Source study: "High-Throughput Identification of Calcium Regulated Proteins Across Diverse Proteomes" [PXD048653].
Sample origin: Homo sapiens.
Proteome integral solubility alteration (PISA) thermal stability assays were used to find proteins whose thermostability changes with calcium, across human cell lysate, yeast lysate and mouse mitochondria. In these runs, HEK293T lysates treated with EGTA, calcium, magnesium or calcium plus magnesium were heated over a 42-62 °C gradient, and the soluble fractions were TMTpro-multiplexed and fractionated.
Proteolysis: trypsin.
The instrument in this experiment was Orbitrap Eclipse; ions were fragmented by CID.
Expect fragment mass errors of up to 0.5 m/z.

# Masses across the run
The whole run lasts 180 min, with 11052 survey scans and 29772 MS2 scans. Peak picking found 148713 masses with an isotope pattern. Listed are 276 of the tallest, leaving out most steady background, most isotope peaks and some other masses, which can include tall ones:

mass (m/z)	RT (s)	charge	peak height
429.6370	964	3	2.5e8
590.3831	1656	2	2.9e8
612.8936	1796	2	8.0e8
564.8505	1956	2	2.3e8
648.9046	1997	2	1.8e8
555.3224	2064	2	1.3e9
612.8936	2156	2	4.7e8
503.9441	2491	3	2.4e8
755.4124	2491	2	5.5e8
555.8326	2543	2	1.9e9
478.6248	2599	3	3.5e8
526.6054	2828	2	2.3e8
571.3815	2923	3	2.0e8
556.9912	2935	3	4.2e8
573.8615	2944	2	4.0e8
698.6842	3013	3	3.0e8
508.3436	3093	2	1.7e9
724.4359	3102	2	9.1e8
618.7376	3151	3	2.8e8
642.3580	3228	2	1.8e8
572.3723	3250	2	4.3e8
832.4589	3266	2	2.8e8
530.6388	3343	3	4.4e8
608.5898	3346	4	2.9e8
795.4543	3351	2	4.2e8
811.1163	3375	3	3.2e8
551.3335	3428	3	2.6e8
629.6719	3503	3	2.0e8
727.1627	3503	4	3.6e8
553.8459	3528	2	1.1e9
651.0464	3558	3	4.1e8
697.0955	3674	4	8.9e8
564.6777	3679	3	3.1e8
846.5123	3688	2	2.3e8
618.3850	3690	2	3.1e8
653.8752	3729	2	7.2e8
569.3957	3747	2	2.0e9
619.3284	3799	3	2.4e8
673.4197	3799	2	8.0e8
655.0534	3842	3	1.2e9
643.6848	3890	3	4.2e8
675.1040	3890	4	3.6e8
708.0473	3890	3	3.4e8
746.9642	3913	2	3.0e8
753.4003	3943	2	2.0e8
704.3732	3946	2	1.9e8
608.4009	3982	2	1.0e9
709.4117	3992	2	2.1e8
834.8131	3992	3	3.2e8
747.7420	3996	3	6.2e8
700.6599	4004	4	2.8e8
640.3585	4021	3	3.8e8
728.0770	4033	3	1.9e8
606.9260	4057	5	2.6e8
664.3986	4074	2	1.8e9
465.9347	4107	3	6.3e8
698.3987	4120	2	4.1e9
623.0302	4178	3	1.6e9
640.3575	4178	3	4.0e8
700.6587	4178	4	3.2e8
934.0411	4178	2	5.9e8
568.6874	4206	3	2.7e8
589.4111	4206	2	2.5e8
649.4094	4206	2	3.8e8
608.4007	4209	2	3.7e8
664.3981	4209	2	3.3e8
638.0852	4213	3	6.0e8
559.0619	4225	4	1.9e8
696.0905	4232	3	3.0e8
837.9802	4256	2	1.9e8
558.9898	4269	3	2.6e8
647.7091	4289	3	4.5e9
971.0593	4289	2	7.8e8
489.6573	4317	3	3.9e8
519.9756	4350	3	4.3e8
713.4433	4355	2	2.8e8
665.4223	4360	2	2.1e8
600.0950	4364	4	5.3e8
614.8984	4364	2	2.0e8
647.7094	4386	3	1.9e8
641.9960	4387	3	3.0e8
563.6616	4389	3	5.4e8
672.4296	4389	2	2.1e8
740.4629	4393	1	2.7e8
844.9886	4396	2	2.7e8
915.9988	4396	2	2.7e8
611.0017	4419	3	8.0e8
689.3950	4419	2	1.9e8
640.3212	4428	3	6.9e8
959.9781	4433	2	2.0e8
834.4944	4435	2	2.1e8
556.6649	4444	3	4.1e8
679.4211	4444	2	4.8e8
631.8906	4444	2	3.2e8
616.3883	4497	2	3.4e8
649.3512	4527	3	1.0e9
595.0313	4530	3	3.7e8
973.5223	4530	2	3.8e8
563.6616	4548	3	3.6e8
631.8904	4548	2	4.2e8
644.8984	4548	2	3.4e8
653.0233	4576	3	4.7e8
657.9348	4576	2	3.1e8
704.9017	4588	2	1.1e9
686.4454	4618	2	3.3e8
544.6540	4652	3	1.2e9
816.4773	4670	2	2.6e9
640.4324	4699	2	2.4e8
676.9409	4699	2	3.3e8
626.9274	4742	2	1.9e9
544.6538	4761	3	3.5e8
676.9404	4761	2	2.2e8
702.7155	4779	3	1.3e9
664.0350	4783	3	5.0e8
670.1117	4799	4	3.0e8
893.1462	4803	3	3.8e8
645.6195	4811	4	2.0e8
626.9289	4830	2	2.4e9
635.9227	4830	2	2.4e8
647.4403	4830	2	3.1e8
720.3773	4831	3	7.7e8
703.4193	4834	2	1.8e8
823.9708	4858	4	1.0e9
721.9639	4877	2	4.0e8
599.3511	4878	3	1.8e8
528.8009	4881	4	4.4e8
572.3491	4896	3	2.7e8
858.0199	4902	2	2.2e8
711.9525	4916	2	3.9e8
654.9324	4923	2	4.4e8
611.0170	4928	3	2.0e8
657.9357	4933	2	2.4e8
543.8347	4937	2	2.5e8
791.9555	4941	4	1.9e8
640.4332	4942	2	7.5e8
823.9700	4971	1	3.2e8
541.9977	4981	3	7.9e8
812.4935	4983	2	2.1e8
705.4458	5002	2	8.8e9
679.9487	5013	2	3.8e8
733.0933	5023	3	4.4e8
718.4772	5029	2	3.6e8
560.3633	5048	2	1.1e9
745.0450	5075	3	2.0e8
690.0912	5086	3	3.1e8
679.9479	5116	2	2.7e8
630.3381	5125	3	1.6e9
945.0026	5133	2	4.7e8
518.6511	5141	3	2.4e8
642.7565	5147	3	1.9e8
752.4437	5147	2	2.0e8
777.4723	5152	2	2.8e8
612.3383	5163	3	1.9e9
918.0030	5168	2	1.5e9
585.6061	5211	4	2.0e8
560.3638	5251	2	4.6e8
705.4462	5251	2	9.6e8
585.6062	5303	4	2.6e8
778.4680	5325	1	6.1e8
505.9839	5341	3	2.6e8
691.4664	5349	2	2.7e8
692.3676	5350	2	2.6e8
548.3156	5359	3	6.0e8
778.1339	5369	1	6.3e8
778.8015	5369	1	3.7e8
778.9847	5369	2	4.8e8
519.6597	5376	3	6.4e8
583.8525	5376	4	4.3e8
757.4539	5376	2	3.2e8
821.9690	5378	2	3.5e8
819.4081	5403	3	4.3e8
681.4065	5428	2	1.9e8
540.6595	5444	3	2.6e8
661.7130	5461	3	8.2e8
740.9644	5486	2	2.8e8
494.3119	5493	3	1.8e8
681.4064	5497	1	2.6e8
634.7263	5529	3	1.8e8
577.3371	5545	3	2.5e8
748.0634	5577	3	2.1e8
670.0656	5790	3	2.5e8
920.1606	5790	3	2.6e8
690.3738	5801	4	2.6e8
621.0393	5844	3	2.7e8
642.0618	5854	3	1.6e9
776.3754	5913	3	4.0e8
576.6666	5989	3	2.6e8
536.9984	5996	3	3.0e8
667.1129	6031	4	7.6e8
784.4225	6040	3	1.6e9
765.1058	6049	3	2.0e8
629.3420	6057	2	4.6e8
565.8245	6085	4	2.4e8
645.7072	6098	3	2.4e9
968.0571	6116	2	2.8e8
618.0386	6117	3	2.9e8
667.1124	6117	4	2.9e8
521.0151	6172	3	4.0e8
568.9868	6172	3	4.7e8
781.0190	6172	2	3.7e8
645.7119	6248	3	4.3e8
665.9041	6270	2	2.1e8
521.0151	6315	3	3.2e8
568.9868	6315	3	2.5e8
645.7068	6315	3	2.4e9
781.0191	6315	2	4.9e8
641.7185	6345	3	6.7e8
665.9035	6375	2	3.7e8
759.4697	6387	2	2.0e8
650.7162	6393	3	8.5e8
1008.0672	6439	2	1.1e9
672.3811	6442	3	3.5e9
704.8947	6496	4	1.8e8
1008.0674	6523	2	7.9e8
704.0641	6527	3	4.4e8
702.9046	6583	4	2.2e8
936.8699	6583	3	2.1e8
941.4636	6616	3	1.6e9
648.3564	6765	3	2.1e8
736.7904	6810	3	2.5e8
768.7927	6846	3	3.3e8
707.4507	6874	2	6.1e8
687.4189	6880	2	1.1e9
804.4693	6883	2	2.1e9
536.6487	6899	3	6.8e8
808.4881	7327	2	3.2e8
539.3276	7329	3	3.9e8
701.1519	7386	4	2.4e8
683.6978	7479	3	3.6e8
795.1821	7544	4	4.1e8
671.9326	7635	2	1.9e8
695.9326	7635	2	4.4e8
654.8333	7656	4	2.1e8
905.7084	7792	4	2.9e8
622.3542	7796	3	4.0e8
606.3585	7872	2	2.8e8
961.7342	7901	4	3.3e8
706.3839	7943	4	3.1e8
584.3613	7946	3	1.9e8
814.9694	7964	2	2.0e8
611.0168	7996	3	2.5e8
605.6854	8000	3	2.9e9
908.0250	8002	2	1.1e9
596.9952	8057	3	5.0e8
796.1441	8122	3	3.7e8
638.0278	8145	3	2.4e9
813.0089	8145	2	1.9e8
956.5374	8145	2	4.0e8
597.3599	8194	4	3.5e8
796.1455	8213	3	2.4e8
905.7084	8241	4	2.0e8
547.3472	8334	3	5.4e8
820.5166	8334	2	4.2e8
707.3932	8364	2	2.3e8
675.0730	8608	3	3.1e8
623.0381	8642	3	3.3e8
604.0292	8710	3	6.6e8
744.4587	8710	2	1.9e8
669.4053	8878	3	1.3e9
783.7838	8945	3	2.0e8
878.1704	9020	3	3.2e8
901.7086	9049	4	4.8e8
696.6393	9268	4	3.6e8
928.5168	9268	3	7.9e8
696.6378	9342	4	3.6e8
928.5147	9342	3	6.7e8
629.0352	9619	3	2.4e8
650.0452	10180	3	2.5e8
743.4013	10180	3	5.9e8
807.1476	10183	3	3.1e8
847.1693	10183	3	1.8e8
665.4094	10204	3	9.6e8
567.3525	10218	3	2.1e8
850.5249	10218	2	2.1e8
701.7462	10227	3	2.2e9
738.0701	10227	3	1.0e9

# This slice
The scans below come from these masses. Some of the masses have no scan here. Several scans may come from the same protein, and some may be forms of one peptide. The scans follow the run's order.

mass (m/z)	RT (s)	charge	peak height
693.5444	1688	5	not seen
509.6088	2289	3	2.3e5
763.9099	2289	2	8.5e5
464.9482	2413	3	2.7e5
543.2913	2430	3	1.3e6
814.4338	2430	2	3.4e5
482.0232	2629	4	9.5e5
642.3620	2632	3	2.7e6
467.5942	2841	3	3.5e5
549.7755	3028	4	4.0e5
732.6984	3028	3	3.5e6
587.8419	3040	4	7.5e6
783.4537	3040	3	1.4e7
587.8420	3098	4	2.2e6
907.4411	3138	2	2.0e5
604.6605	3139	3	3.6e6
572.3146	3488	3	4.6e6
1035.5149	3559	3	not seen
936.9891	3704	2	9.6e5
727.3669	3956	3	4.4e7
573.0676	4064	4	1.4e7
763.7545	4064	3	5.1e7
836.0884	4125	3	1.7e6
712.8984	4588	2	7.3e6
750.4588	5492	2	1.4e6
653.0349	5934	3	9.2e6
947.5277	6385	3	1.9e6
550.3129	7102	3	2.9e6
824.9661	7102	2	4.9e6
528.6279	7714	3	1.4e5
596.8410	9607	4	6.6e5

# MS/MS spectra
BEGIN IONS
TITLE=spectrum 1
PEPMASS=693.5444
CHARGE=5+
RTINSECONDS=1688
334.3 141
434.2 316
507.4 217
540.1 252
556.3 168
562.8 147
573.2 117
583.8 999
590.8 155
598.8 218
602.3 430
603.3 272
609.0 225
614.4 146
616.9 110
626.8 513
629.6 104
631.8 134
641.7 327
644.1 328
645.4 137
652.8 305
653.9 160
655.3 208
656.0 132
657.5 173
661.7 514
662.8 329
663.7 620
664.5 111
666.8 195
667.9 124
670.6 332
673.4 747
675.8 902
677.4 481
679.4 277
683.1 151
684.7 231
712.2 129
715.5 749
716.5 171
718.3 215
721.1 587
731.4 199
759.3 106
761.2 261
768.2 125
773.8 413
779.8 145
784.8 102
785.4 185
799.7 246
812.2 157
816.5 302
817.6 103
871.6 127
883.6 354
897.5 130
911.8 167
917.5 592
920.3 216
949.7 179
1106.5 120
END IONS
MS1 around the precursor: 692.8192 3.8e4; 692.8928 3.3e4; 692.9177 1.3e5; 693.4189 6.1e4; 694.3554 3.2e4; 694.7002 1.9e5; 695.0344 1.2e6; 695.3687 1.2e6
What it could be:
#1 (+304.21)-EPAITSQNS(+79.97)PEAREESTSSGNVSNRK(+304.21) (prob. 50%)
#2 (+304.21)-EPAITS(+79.97)QNSPEAREESTSSGNVSNRK(+304.21) (prob. 10%)
#3 (+304.21)-EPAITSQNSPEAREES(+79.97)TSSGNVSNRK(+304.21) (prob. 5%)
#4 other (prob. 35%)
Source protein: Transcription elongation factor A protein 1 (TCEA1, P23193), if the peptide is right
Peak labels for the leading candidate:
ion	m/z
b1	434.2
b3	602.3
y9^2+	626.8
y10^2+	677.4
b4	715.5
b4 13C	716.5
y17^3+	718.3
y18^3+	773.8
y12^2+	785.4
b5	816.5
b5 13C	817.6
b13^2+ or y21^3+	883.6
y22^3+	917.5
b17^2+	1106.5

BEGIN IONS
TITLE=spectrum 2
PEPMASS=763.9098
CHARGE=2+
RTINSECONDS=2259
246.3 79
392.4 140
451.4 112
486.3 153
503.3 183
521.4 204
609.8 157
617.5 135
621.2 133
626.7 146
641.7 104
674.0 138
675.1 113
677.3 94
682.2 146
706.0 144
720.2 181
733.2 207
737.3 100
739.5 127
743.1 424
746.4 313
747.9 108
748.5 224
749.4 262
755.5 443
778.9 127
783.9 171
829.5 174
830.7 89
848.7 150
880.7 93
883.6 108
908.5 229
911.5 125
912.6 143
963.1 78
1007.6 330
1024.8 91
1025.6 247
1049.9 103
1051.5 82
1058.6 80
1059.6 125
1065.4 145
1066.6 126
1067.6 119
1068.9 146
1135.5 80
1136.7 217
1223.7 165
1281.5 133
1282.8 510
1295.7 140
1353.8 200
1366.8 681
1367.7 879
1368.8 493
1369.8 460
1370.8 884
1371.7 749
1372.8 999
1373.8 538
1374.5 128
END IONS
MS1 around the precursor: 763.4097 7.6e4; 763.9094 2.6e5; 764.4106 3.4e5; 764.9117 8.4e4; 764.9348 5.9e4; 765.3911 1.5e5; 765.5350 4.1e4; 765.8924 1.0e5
What it could be:
#1 (+304.21)-SEVQYIQEAR (prob. 90%)
Source protein: Tuftelin (TUFT1, Q9NNX1)
Peak labels:
ion	m/z
y2	246.3
b1	392.4
y4-17	486.3
y4 or b2-18	503.3
b2	521.4
b4	748.5
b5	911.5
b6-17	1007.6
b6	1024.8
y9	1135.5

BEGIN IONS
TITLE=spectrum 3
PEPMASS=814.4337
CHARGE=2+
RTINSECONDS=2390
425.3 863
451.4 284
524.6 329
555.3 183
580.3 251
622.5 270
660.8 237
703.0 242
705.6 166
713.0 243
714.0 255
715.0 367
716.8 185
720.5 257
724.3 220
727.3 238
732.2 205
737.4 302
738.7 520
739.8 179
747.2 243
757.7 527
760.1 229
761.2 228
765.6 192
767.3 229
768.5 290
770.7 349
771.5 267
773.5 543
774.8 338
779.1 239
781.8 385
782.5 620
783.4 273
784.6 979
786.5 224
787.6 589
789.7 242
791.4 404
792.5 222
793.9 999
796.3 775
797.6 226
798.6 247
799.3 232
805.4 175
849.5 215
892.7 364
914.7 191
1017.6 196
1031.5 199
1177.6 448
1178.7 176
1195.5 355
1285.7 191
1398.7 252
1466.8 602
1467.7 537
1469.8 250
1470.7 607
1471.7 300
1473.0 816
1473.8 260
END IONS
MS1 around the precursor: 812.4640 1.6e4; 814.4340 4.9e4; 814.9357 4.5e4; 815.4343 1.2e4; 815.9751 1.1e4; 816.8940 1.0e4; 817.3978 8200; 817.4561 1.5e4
What it could be:
#1 (+42.01)-AAASGYTDLREK(+304.21) (prob. 90%)
Source protein: RNA demethylase ALKBH5 (ALKBH5, Q6P6C2)
Peak labels:
ion	m/z
y1	451.4
y2	580.3
parent-18^2+	805.4
y4	849.5
b10-17	1031.5
b11	1177.6
b11 13C	1178.7
y8	1285.7

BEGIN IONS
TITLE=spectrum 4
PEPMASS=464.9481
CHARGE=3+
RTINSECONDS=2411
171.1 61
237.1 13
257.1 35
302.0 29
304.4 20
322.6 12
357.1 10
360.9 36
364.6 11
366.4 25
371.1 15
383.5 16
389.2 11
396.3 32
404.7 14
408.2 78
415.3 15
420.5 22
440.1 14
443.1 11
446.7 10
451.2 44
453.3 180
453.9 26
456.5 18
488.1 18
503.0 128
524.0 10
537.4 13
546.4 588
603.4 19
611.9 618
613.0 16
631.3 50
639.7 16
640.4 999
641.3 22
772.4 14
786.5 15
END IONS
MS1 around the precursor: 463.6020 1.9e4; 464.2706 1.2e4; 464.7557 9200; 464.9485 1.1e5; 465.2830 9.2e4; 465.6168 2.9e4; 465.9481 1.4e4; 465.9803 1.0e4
What it could be:
#1 IGMSVNAIRK(+304.21) (prob. 99%)
Source protein: Transcription elongation factor A protein 1 (TCEA1, P23193)
Peak labels:
ion	m/z
b2	171.1
b3	302.0
y2^2+	304.4
y4^2+	396.3
y8^3+	408.2
y1	451.2
y5^2+	453.3
y6^2+	503.0
y7^2+	546.4
y8^2+	611.9
y9-18^2+	631.3
y9^2+	640.4

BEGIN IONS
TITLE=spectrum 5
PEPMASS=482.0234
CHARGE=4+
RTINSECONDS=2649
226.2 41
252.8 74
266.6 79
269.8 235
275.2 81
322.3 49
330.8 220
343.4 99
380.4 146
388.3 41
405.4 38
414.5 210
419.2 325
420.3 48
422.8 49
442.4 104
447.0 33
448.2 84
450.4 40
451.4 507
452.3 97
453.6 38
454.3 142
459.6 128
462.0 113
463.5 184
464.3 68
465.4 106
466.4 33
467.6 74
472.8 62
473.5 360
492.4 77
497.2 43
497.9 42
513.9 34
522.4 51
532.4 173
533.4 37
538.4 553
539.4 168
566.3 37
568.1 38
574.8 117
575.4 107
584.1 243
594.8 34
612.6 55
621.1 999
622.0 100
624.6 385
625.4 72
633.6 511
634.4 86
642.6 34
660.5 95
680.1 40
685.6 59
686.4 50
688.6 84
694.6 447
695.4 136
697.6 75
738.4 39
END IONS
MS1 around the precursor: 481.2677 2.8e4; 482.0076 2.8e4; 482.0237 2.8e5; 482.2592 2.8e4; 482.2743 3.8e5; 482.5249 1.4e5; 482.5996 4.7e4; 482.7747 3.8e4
What it could be:
#1 (+304.21)-NIQVSHQEFSK(+304.21) (prob. 99%)
Source protein: Programmed cell death 6-interacting protein (PDCD6IP, Q8WUM4)
Peak labels:
ion	m/z
y2^2+	269.8
y3^2+	343.4
b1	419.2
b1 13C	420.3
y1	451.4
y1 13C	452.3
y9^3+	465.4
b2	532.4
b2 13C	533.4
y2	538.4
y2 13C	539.4
y7^2+	584.1
b8^2+	621.1
y8^2+	633.6
b3	660.5
b9^2+	694.6
y9^2+	697.6

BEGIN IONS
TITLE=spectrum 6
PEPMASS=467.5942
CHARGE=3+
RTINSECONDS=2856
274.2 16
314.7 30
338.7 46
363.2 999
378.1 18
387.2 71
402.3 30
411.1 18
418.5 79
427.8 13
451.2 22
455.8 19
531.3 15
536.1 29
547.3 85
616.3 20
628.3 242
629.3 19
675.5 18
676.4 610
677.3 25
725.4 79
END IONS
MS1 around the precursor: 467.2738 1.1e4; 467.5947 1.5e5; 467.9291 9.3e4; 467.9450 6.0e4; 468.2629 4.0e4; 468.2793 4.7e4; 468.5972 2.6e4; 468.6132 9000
What it could be:
#1 (+304.21)-LEEPPELNR (prob. 99%)
Source protein: Interferon regulatory factor 2-binding protein 2 (IRF2BP2, Q7Z5L9)
Peak labels:
ion	m/z
y5^2+	314.7
b3^2+	338.7
y6^2+	363.2
b4^2+	387.2
y3	402.3
y4	531.3
b2	547.3
y5	628.3
y5 13C	629.3
b3	676.4
b3 13C	677.3
y6	725.4

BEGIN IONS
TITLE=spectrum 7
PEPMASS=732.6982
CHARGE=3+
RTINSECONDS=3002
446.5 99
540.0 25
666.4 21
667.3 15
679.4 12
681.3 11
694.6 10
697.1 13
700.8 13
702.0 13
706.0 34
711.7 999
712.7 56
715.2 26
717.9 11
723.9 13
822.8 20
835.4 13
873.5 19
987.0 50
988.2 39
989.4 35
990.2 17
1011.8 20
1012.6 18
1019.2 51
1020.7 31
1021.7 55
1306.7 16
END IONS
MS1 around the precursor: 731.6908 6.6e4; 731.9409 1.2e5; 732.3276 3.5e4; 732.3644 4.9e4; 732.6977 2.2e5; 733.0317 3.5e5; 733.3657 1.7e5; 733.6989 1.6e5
What it could be:
#1 (+304.21)-M(+15.99)TNPAIQNDFSYYRR (prob. 90%)
Source protein: CYFIP-related Rac1 interactor B (CYRIB, Q9NUQ9)
Peak labels:
ion	m/z
y6^2+	446.5

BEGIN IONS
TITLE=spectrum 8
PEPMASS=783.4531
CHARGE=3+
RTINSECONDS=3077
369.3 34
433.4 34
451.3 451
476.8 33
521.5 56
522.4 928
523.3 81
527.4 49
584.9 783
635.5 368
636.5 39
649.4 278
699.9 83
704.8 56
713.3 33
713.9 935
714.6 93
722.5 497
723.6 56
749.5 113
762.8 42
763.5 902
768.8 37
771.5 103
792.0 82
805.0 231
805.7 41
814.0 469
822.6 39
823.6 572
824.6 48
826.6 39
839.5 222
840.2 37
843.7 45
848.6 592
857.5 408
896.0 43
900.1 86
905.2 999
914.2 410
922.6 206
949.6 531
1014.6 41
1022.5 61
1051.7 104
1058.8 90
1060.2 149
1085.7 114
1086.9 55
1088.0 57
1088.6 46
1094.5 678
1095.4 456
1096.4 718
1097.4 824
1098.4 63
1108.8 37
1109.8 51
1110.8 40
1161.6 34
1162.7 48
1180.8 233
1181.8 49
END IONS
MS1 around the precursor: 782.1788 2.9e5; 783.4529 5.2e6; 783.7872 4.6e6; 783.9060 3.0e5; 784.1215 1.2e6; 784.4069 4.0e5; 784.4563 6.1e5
What it could be:
#1 (+304.21)-K(+304.21)QSTDEEVTSLAK(+304.21) (prob. 99%)
Source protein: Transcription elongation factor A protein 1 (TCEA1, P23193)
Peak labels:
ion	m/z
b1^2+	369.3
y1	451.3
b3^2+	476.8
y2	522.4
y2 13C	523.3
b4^2+	527.4
b5^2+	584.9
y3	635.5
y3 13C	636.5
b6^2+	649.4
b7^2+	713.9
y4	722.5
y4 13C	723.6
b8^2+	763.5
b9-18^2+	805.0
b9^2+	814.0
y5	823.6
y5 13C	824.6
b2-17 or b10-18^2+	848.6
b10^2+	857.5
b11-18^2+	905.2
b11^2+	914.2
y6	922.6
b12^2+	949.6
y7	1051.7
y8-18	1162.7
y8	1180.8
y8 13C	1181.8

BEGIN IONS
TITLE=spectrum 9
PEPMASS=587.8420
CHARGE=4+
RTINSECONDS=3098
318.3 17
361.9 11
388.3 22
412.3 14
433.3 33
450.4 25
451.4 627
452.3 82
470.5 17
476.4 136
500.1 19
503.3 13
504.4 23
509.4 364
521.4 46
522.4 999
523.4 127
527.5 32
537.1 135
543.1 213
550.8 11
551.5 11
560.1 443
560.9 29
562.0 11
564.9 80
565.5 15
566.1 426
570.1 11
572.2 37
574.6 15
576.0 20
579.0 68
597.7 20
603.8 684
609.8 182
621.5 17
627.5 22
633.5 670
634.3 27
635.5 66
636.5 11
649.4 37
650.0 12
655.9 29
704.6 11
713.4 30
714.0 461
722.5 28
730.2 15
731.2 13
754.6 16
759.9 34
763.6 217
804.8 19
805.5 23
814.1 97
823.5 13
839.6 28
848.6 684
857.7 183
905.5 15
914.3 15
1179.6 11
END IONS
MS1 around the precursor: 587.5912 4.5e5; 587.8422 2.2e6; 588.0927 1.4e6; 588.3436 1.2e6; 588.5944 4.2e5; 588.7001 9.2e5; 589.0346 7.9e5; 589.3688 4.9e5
The same neutral mass as scan 8, at another charge and at about the same time. Recurring here: that scan's b7^2+, b8^2+, b9^2+, b10^2+, y1, y2, y3 and y4.
What it could be:
#1 (+304.21)-K(+304.21)QSTDEEVTSLAK(+304.21) (prob. 99%)
Source protein: Transcription elongation factor A protein 1 (TCEA1, P23193)
Peak labels:
ion	m/z
y1	451.4
y1 13C	452.3
y2-18	504.4
y2	522.4
y2 13C	523.4
b4^2+	527.5
y3	635.5
y3 13C	636.5
b6^2+	649.4
b7^2+	714.0
y4	722.5
b8^2+	763.6
b9^2+	814.1
b10-18^2+ or b2-17	848.6
b10^2+	857.7

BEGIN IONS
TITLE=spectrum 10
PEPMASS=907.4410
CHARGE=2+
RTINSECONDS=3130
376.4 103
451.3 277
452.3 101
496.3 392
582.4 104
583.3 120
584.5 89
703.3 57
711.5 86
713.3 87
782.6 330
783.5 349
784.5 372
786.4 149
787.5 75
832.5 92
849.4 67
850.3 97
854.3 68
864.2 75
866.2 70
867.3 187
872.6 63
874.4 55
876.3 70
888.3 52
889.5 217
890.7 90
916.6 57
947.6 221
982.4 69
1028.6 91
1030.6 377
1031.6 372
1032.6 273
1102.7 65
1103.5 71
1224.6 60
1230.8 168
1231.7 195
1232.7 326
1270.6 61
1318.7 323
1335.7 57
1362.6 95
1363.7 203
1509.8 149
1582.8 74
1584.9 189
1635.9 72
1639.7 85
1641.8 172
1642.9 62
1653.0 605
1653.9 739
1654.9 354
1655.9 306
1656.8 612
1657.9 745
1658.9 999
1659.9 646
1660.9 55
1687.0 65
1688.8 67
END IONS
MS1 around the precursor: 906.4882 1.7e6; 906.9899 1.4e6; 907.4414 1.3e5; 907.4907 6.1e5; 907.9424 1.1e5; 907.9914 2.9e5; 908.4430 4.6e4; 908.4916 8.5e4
What it could be: unidentified

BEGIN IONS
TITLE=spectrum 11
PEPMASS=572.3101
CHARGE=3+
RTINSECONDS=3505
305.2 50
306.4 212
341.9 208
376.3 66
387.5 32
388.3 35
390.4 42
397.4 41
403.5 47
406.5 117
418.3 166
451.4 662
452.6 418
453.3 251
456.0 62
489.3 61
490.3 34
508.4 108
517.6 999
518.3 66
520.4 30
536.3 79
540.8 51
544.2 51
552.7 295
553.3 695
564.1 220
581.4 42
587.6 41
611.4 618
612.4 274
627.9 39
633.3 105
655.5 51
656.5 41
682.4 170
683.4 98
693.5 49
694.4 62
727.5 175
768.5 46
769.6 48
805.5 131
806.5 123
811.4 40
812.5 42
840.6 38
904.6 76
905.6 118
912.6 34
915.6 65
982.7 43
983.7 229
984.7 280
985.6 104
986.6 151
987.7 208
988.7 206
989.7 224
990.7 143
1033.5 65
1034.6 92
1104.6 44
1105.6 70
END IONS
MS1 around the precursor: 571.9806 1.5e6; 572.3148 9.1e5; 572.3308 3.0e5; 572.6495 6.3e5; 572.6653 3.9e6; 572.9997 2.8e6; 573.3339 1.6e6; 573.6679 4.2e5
What it could be:
#1 (+304.21)-LEEEVEAC(+57.02)K(+304.21) (prob. 99%)
Source protein: Microtubule-actin cross-linking factor 1, isoforms 1/2/3/4/5 (MACF1, Q9UPN3)
Peak labels:
ion	m/z
y2^2+	306.4
y3^2+	341.9
a1	390.4
y4^2+	406.5
b1	418.3
y1	451.4
y5^2+	456.0
b6-18^2+	508.4
b6^2+	517.6
y6^2+	520.4
b7^2+	552.7
y2	611.4
y2 13C	612.4
b8^2+	633.3
y3	682.4
y3 13C	683.4
b4	805.5
y4	811.4
b5	904.6
b6	1033.5
b7	1104.6

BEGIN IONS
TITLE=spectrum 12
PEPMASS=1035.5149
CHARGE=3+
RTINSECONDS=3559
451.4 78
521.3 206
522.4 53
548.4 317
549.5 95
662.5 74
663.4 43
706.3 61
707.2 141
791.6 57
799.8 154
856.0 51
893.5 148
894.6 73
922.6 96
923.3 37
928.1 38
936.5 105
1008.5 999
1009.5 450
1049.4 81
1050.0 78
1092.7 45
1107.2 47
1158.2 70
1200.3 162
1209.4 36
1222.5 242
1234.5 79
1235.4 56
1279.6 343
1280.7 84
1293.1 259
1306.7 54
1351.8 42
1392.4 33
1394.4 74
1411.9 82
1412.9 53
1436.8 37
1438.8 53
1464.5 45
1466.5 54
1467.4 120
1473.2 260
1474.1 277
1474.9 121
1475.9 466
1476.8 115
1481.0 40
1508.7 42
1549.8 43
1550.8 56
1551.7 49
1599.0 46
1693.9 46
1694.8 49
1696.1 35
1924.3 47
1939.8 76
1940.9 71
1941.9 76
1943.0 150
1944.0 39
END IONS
What it could be:
#1 (+304.21)-TDGEGEDPEC(+57.02)LGEGK(+304.21)MENPK(+304.21) (prob. 99%)
Source protein: Immunity-related GTPase family Q protein (IRGQ, Q8WZA9)
Peak labels:
ion	m/z
y1	451.4
b2	521.3
b2 13C	522.4
y2	548.4
y2 13C	549.5
y3	662.5
y4	791.6
y9^2+	799.8
y10^2+	856.0
b6	893.5
b6 13C	894.6
y5	922.6
y11^2+	936.5
b7	1008.5
b7 13C	1009.5
y13^2+	1049.4
b17^2+	1222.5
b9	1234.5
b9 13C	1235.4
b18^2+	1279.6
y18^2+	1293.1
y7	1411.9
y7 13C	1412.9

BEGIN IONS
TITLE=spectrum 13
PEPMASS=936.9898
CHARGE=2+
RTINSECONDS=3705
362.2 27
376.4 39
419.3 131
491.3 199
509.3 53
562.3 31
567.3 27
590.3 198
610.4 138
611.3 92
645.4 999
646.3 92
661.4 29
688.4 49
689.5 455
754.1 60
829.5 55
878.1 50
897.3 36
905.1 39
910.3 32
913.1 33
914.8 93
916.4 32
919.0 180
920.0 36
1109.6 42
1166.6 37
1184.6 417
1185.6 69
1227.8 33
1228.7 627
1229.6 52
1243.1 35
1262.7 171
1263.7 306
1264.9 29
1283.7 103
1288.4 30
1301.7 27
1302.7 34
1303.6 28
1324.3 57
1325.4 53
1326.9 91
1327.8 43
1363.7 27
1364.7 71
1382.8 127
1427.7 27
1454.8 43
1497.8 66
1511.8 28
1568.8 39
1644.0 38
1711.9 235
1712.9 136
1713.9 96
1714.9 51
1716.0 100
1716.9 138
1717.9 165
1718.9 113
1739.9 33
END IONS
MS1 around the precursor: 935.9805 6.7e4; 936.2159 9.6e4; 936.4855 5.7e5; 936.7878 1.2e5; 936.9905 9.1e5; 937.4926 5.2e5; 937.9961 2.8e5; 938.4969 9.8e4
What it could be:
#1 (+304.21)-ADVVPQQADPEFPR (prob. 99%)
Source protein: Calmodulin-regulated spectrin-associated protein 1 (CAMSAP1, Q5T5Y3)
Peak labels:
ion	m/z
b1	376.4
y3	419.3
b2	491.3
a3	562.3
b3	590.3
y5	645.4
y5 13C	646.3
a4	661.4
b4	689.5
y10-18	1166.6
y10	1184.6
y10 13C	1185.6
b9	1228.7
b9 13C	1229.6
y11	1283.7
y12-18	1364.7
y12	1382.8
b11	1454.8
y13	1497.8

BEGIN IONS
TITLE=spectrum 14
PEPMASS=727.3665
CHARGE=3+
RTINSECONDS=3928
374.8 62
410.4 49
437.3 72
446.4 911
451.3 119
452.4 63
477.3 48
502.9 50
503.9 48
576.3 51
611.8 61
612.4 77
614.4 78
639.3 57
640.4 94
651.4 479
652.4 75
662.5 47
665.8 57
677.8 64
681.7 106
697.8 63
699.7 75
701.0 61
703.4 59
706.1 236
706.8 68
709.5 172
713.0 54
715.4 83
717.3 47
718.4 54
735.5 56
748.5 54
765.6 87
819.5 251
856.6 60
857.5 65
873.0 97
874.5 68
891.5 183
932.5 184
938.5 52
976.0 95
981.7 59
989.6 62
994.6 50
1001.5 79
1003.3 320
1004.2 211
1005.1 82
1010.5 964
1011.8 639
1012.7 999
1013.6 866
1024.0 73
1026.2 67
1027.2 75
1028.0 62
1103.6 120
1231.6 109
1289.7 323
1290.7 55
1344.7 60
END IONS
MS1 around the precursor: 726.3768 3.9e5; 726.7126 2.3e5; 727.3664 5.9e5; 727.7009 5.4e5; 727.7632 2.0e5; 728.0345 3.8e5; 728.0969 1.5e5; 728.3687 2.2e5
What it could be:
#1 (+304.21)-MTNPAIQNDFSYYRR (prob. 99%)
Source protein: CYFIP-related Rac1 interactor B (CYRIB, Q9NUQ9)
Peak labels:
ion	m/z
y6^2+	446.4
y3-17	477.3
y4-18	639.3
y4-17	640.4
b3	651.4
b3 13C	652.4
y10^2+	681.7
b4	748.5
y12^2+	765.6
b5	819.5
y14^2+	873.0
y6-17	874.5
y6	891.5
b6	932.5
b14^2+	1003.3
y8-17	1103.6
y9-17	1231.6
b9	1289.7
b9 13C	1290.7

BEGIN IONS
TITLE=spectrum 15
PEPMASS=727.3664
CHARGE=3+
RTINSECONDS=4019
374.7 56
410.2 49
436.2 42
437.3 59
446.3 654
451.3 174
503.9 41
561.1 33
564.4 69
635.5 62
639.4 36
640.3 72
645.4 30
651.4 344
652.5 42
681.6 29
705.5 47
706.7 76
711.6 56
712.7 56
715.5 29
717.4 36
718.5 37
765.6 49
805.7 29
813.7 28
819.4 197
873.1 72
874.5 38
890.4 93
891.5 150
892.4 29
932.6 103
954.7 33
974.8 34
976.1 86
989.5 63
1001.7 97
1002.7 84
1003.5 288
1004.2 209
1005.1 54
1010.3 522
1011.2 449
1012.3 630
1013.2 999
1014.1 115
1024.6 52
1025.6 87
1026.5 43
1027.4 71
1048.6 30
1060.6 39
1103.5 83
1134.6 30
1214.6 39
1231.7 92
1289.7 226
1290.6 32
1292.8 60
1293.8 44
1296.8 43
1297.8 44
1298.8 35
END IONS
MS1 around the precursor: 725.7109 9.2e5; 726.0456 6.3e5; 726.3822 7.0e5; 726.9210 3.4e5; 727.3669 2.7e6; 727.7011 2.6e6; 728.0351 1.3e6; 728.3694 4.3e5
The same precursor as scan 14, but 2 min later. Shared peaks include scan 14's b5, b6, b9, b14^2+, y6, y6^2+, y12^2+ and y14^2+.
What it could be:
#1 (+304.21)-MTNPAIQNDFSYYRR (prob. 99%)
Source protein: CYFIP-related Rac1 interactor B (CYRIB, Q9NUQ9)
Peak labels:
ion	m/z
b1	436.2
y6^2+	446.3
y7^2+	503.9
y4-18	639.4
y4-17	640.3
b9^2+	645.4
b3	651.4
b3 13C	652.5
y12^2+	765.6
b5	819.4
y14^2+	873.1
y6-17	874.5
y6	891.5
y6 13C	892.4
b6	932.6
b14^2+	1003.5
b7	1060.6
y8-17	1103.5
b9	1289.7
b9 13C	1290.6

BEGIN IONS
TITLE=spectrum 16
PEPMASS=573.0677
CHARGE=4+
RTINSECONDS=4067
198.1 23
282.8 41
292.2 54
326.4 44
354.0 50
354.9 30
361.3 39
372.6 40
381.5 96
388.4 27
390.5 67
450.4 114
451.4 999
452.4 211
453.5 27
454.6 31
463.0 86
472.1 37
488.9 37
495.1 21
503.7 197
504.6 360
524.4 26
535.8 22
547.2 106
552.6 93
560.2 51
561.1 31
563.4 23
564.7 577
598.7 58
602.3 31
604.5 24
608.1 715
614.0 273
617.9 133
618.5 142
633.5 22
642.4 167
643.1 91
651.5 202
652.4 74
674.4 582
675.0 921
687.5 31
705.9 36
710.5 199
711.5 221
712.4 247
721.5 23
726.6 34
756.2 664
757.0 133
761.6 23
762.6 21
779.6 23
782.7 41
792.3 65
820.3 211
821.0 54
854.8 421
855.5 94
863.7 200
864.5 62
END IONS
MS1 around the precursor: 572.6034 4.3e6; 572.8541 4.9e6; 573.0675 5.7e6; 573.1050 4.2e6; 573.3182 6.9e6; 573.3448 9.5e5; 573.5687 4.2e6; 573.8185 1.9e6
What it could be:
#1 (+304.21)-RNVEGQDMLYQSLK(+304.21) (prob. 99%)
Source protein: AP-1 complex subunit beta-1 (AP1B1, Q10567) (or a close relative)
Peak labels:
ion	m/z
y1	451.4
y1 13C	452.4
b7^2+	552.6
y2	564.7
b8^2+	617.9
y3-18	633.5
y8-18^2+	642.4
y3	651.5
y3 13C	652.4
b3 or b9^2+	674.4
b10^2+	756.2
y4-18	761.6
y4	779.6
b11^2+	820.3
b12-18^2+	854.8
b12^2+	863.7

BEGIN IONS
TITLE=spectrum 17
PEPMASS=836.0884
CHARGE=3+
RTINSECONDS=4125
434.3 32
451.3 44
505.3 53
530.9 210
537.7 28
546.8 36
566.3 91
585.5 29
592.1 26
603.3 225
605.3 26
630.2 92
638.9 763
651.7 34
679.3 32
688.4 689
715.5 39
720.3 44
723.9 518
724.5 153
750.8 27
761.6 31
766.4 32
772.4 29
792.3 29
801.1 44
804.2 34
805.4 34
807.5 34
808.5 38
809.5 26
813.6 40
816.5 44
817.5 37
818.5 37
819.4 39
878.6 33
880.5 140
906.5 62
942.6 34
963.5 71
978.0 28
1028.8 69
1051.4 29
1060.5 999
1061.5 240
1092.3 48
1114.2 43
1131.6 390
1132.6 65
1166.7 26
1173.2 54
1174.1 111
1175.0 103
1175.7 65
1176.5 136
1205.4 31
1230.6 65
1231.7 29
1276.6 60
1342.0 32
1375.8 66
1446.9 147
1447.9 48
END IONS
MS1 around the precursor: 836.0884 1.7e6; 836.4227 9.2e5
What it could be:
#1 (+304.21)-SISSSNPDLAVAPGSVDDEVSR (prob. 99%)
Source protein: Dedicator of cytokinesis protein 6 (DOCK6, Q96HP0)
Peak labels:
ion	m/z
b2	505.3
y10^2+	530.9
y11^2+	566.3
b9^2+	603.3
y5	605.3
b10^2+	638.9
b11^2+	688.4
y6	720.3
b12^2+	723.9
b5	766.4
b14^2+	801.1
y7	819.4
b6	880.5
y8	906.5
y9	963.5
y10	1060.5
y10 13C	1061.5
y11	1131.6
y11 13C	1132.6
b21^2+	1166.7
y12	1230.6
y12 13C	1231.7
b10	1276.6
b11	1375.8
b12	1446.9
b12 13C	1447.9

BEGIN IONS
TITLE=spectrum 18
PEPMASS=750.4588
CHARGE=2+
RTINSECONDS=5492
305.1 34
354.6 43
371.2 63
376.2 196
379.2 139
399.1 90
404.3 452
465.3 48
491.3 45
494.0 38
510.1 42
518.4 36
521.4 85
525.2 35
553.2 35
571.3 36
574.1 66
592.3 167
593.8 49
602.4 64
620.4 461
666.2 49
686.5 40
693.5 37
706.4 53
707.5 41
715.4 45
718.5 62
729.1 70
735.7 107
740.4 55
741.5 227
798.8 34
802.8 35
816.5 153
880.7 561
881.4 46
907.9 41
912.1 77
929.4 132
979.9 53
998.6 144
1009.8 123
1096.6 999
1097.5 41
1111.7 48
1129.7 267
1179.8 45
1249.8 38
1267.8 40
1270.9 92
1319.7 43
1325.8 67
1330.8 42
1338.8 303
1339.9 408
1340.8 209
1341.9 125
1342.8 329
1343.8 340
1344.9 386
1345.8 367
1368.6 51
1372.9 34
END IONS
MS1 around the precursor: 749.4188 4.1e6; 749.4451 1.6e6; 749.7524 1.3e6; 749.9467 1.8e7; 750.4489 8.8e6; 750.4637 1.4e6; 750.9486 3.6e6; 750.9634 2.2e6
What it could be:
#1 (+304.21)-VSEPVLSLPVR (prob. 99%)
Source protein: RNA demethylase ALKBH5 (ALKBH5, Q6P6C2)
Peak labels:
ion	m/z
y3	371.2
a1	376.2
b1	404.3
b2	491.3
y5	571.3
a3	592.3
b3-18	602.4
b3	620.4
parent-18^2+	741.5
b5	816.5
y8	880.7
b7-18	998.6
y10	1096.6
y10 13C	1097.5
b8-18	1111.7
b8	1129.7
b10	1325.8

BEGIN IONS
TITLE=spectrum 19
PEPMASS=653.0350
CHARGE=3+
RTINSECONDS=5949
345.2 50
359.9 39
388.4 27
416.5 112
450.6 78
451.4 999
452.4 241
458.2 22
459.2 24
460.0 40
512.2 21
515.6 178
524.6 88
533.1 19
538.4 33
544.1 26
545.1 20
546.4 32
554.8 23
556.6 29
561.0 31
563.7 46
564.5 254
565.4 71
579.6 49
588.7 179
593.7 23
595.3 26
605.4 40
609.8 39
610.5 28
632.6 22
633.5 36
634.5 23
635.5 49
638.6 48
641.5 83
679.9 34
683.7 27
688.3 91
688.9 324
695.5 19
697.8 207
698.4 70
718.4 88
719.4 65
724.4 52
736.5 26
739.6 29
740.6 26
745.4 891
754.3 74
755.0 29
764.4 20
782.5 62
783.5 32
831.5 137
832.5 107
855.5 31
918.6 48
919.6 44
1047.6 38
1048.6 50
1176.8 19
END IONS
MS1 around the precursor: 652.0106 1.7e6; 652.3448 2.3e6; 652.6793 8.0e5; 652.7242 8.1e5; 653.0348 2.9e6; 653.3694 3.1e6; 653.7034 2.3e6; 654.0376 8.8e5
What it could be:
#1 (+304.21)-DANILSEQMSLK(+304.21) (prob. 99%)
Source protein: Calmodulin-regulated spectrin-associated protein 1 (CAMSAP1, Q5T5Y3)
Peak labels:
ion	m/z
b5^2+	416.5
y1	451.4
y1 13C	452.4
b7-18^2+	515.6
b7^2+	524.6
y2	564.5
y2 13C	565.4
b8^2+	588.7
b3	605.4
y3-18	633.5
b10-18^2+	688.3
b10^2+	697.8
b4	718.4
b11-18^2+	745.4
y4	782.5
y4 13C	783.5
b5	831.5
b6	918.6
b7	1047.6

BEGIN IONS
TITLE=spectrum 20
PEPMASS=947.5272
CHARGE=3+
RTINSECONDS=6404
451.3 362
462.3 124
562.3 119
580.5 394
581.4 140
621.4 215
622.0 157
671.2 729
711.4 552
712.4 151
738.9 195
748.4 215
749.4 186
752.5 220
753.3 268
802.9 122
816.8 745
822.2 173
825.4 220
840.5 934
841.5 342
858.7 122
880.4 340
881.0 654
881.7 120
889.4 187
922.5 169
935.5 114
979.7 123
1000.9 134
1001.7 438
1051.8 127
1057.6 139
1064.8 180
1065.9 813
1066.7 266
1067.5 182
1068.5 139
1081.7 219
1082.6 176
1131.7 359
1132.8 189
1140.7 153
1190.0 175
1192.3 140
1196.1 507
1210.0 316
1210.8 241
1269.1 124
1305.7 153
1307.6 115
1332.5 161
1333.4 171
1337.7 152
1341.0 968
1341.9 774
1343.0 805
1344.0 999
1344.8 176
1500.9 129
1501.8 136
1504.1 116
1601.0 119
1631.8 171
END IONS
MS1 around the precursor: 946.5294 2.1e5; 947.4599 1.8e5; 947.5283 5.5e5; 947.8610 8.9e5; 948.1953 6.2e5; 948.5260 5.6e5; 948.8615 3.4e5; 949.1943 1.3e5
What it could be:
#1 (+304.21)-EFK(+304.21)VEVYQQQIEMEK(+304.21) (prob. 99%)
Source protein: Microtubule-actin cross-linking factor 1, isoforms 1/2/3/4/5 (MACF1, Q9UPN3)
Peak labels:
ion	m/z
y1	451.3
y2	580.5
b5^2+	621.4
b6^2+	671.2
y3	711.4
y3 13C	712.4
b7^2+	752.5
b8^2+	816.8
y4	840.5
y4 13C	841.5
b9^2+	881.0
b12^2+	1065.9
y6	1081.7
y6 13C	1082.6
b14^2+	1196.1
y7	1210.0
y7 13C	1210.8
y8	1337.7
b6	1341.0
b6 13C	1341.9
y9	1500.9
y9 13C	1501.8
b7	1504.1

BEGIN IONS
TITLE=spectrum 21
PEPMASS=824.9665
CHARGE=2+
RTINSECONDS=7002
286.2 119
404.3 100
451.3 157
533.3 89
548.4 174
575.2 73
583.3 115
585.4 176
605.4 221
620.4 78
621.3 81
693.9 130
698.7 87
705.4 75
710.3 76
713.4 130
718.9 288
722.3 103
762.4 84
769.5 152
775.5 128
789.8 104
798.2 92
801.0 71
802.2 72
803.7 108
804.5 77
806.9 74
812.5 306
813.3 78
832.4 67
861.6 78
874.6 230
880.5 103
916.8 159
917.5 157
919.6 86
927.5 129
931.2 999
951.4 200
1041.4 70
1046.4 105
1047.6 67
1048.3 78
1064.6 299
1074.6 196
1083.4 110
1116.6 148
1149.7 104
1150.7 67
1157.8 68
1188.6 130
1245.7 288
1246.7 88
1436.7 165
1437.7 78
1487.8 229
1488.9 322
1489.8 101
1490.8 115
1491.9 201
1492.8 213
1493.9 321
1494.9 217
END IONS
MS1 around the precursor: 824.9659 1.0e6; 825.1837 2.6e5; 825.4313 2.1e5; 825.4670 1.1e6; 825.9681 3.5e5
What it could be:
#1 (+304.21)-VESMEALPILSR (prob. 90%)
Source protein: Calmodulin-regulated spectrin-associated protein 1 (CAMSAP1, Q5T5Y3)
Peak labels:
ion	m/z
b1	404.3
b2	533.3
y5	585.4
b3	620.4
y7	769.5
b5 or y8-18	880.5
b6	951.4
b7	1064.6
y10	1116.6
y11	1245.7
y11 13C	1246.7

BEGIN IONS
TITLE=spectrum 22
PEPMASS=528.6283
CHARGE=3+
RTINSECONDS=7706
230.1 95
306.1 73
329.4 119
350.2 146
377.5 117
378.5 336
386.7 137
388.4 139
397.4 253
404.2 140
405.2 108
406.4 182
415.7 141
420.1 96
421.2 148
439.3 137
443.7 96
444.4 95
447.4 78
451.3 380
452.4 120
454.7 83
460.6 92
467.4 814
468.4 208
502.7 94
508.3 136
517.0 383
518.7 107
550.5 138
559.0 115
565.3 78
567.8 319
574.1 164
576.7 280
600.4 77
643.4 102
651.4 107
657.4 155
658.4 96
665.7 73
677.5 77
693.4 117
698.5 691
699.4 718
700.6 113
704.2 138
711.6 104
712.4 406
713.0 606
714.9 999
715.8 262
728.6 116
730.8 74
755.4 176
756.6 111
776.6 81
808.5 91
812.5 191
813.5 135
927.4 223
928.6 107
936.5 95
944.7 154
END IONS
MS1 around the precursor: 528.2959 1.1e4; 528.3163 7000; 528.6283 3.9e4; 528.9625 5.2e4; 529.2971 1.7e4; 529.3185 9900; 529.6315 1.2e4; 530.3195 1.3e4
What it could be: no peptide assigned

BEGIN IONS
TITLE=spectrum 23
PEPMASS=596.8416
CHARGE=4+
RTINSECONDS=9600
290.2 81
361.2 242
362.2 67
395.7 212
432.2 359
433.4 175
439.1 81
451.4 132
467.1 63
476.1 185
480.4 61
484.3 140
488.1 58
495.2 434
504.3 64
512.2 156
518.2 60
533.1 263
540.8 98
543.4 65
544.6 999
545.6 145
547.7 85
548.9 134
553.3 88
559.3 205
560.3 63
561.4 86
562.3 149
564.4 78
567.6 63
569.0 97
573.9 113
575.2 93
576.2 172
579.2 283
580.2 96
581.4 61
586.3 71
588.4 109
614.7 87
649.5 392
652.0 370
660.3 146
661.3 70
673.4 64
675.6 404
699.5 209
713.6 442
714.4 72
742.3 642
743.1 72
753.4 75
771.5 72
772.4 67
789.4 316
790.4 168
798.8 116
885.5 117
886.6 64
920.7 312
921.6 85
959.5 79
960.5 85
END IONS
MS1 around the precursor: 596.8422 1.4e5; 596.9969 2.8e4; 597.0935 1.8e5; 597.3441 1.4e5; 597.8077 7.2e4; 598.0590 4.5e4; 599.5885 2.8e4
What it could be:
#1 (+304.21)-RLETVALPLQGLEDLAADR (prob. 99%)
Source protein: Microtubule-actin cross-linking factor 1, isoforms 1/2/3/4/5 (MACF1, Q9UPN3)
Peak labels:
ion	m/z
y2	290.2
y3	361.2
y3 13C	362.2
y4	432.2
y9^2+	480.4
y10^2+ or b7^2+	544.6
y12^2+ or b9^2+	649.5
y6	660.3
y6 13C	661.3
b10^2+	713.6
b11^2+	742.3
y7-18	771.5
y7	789.4
y7 13C	790.4
b12^2+	798.8
b5-18 or y8-17	885.5
b14^2+	920.7
y9	959.5

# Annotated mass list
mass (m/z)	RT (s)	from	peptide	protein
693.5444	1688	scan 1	(+304.21)-EPAITSQNS(+79.97)PEAREESTSSGNVSNRK(+304.21) (uncertain)	TCEA1, if the peptide is right
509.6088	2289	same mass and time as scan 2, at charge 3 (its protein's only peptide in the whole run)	(+304.21)-SEVQYIQEAR	TUFT1 (rests on one peptide)
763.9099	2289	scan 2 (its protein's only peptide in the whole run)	(+304.21)-SEVQYIQEAR	TUFT1 (rests on one peptide)
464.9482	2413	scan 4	IGMSVNAIRK(+304.21)	TCEA1
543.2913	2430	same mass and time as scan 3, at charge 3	(+42.01)-AAASGYTDLREK(+304.21)	ALKBH5
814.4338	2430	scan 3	(+42.01)-AAASGYTDLREK(+304.21)	ALKBH5
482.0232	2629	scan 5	(+304.21)-NIQVSHQEFSK(+304.21)	PDCD6IP
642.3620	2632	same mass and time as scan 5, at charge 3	(+304.21)-NIQVSHQEFSK(+304.21)	PDCD6IP
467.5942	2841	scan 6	(+304.21)-LEEPPELNR	IRF2BP2
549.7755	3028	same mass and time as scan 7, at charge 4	(+304.21)-M(+15.99)TNPAIQNDFSYYRR	CYRIB
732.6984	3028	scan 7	(+304.21)-M(+15.99)TNPAIQNDFSYYRR	CYRIB
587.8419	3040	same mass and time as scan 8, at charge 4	(+304.21)-K(+304.21)QSTDEEVTSLAK(+304.21)	TCEA1
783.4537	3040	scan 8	(+304.21)-K(+304.21)QSTDEEVTSLAK(+304.21)	TCEA1
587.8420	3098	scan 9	(+304.21)-K(+304.21)QSTDEEVTSLAK(+304.21)	TCEA1
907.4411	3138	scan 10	no label	-
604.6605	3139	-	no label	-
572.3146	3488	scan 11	(+304.21)-LEEEVEAC(+57.02)K(+304.21)	MACF1
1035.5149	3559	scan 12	(+304.21)-TDGEGEDPEC(+57.02)LGEGK(+304.21)MENPK(+304.21)	IRGQ
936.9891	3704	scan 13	(+304.21)-ADVVPQQADPEFPR	CAMSAP1
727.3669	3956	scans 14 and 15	(+304.21)-MTNPAIQNDFSYYRR	CYRIB
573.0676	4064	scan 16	(+304.21)-RNVEGQDMLYQSLK(+304.21)	AP1B1 (or a close relative)
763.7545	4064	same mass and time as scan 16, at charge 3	(+304.21)-RNVEGQDMLYQSLK(+304.21)	AP1B1 (or a close relative)
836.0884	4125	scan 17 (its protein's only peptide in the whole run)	(+304.21)-SISSSNPDLAVAPGSVDDEVSR	DOCK6 (rests on one peptide)
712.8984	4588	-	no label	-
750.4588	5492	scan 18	(+304.21)-VSEPVLSLPVR	ALKBH5
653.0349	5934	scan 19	(+304.21)-DANILSEQMSLK(+304.21)	CAMSAP1
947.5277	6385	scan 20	(+304.21)-EFK(+304.21)VEVYQQQIEMEK(+304.21)	MACF1
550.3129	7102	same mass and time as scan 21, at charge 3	(+304.21)-VESMEALPILSR	CAMSAP1
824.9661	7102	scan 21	(+304.21)-VESMEALPILSR	CAMSAP1
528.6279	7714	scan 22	no label	-
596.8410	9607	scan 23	(+304.21)-RLETVALPLQGLEDLAADR	MACF1

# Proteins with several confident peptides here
- Scans 3 and 18: 2 peptides of RNA demethylase ALKBH5 (ALKBH5, Q6P6C2). These scans cover residues 2-13 and 239-249 of its 394 residues.
- Scans 4, 8 and 9: 2 peptides of Transcription elongation factor A protein 1 (TCEA1, P23193). These scans cover residues 46-67 of its 301 residues. Scan 1 may belong here too.
- Scans 11, 20 and 23: 3 peptides of Microtubule-actin cross-linking factor 1, isoforms 1/2/3/4/5 (MACF1, Q9UPN3). These scans cover residues 1018-1026, 4771-4789 and 6158-6172 of its 7388 residues.
- Scans 13, 19 and 21: 3 peptides of Calmodulin-regulated spectrin-associated protein 1 (CAMSAP1, Q5T5Y3). These scans cover residues 548-561, 1187-1198 and 1425-1436 of its 1602 residues.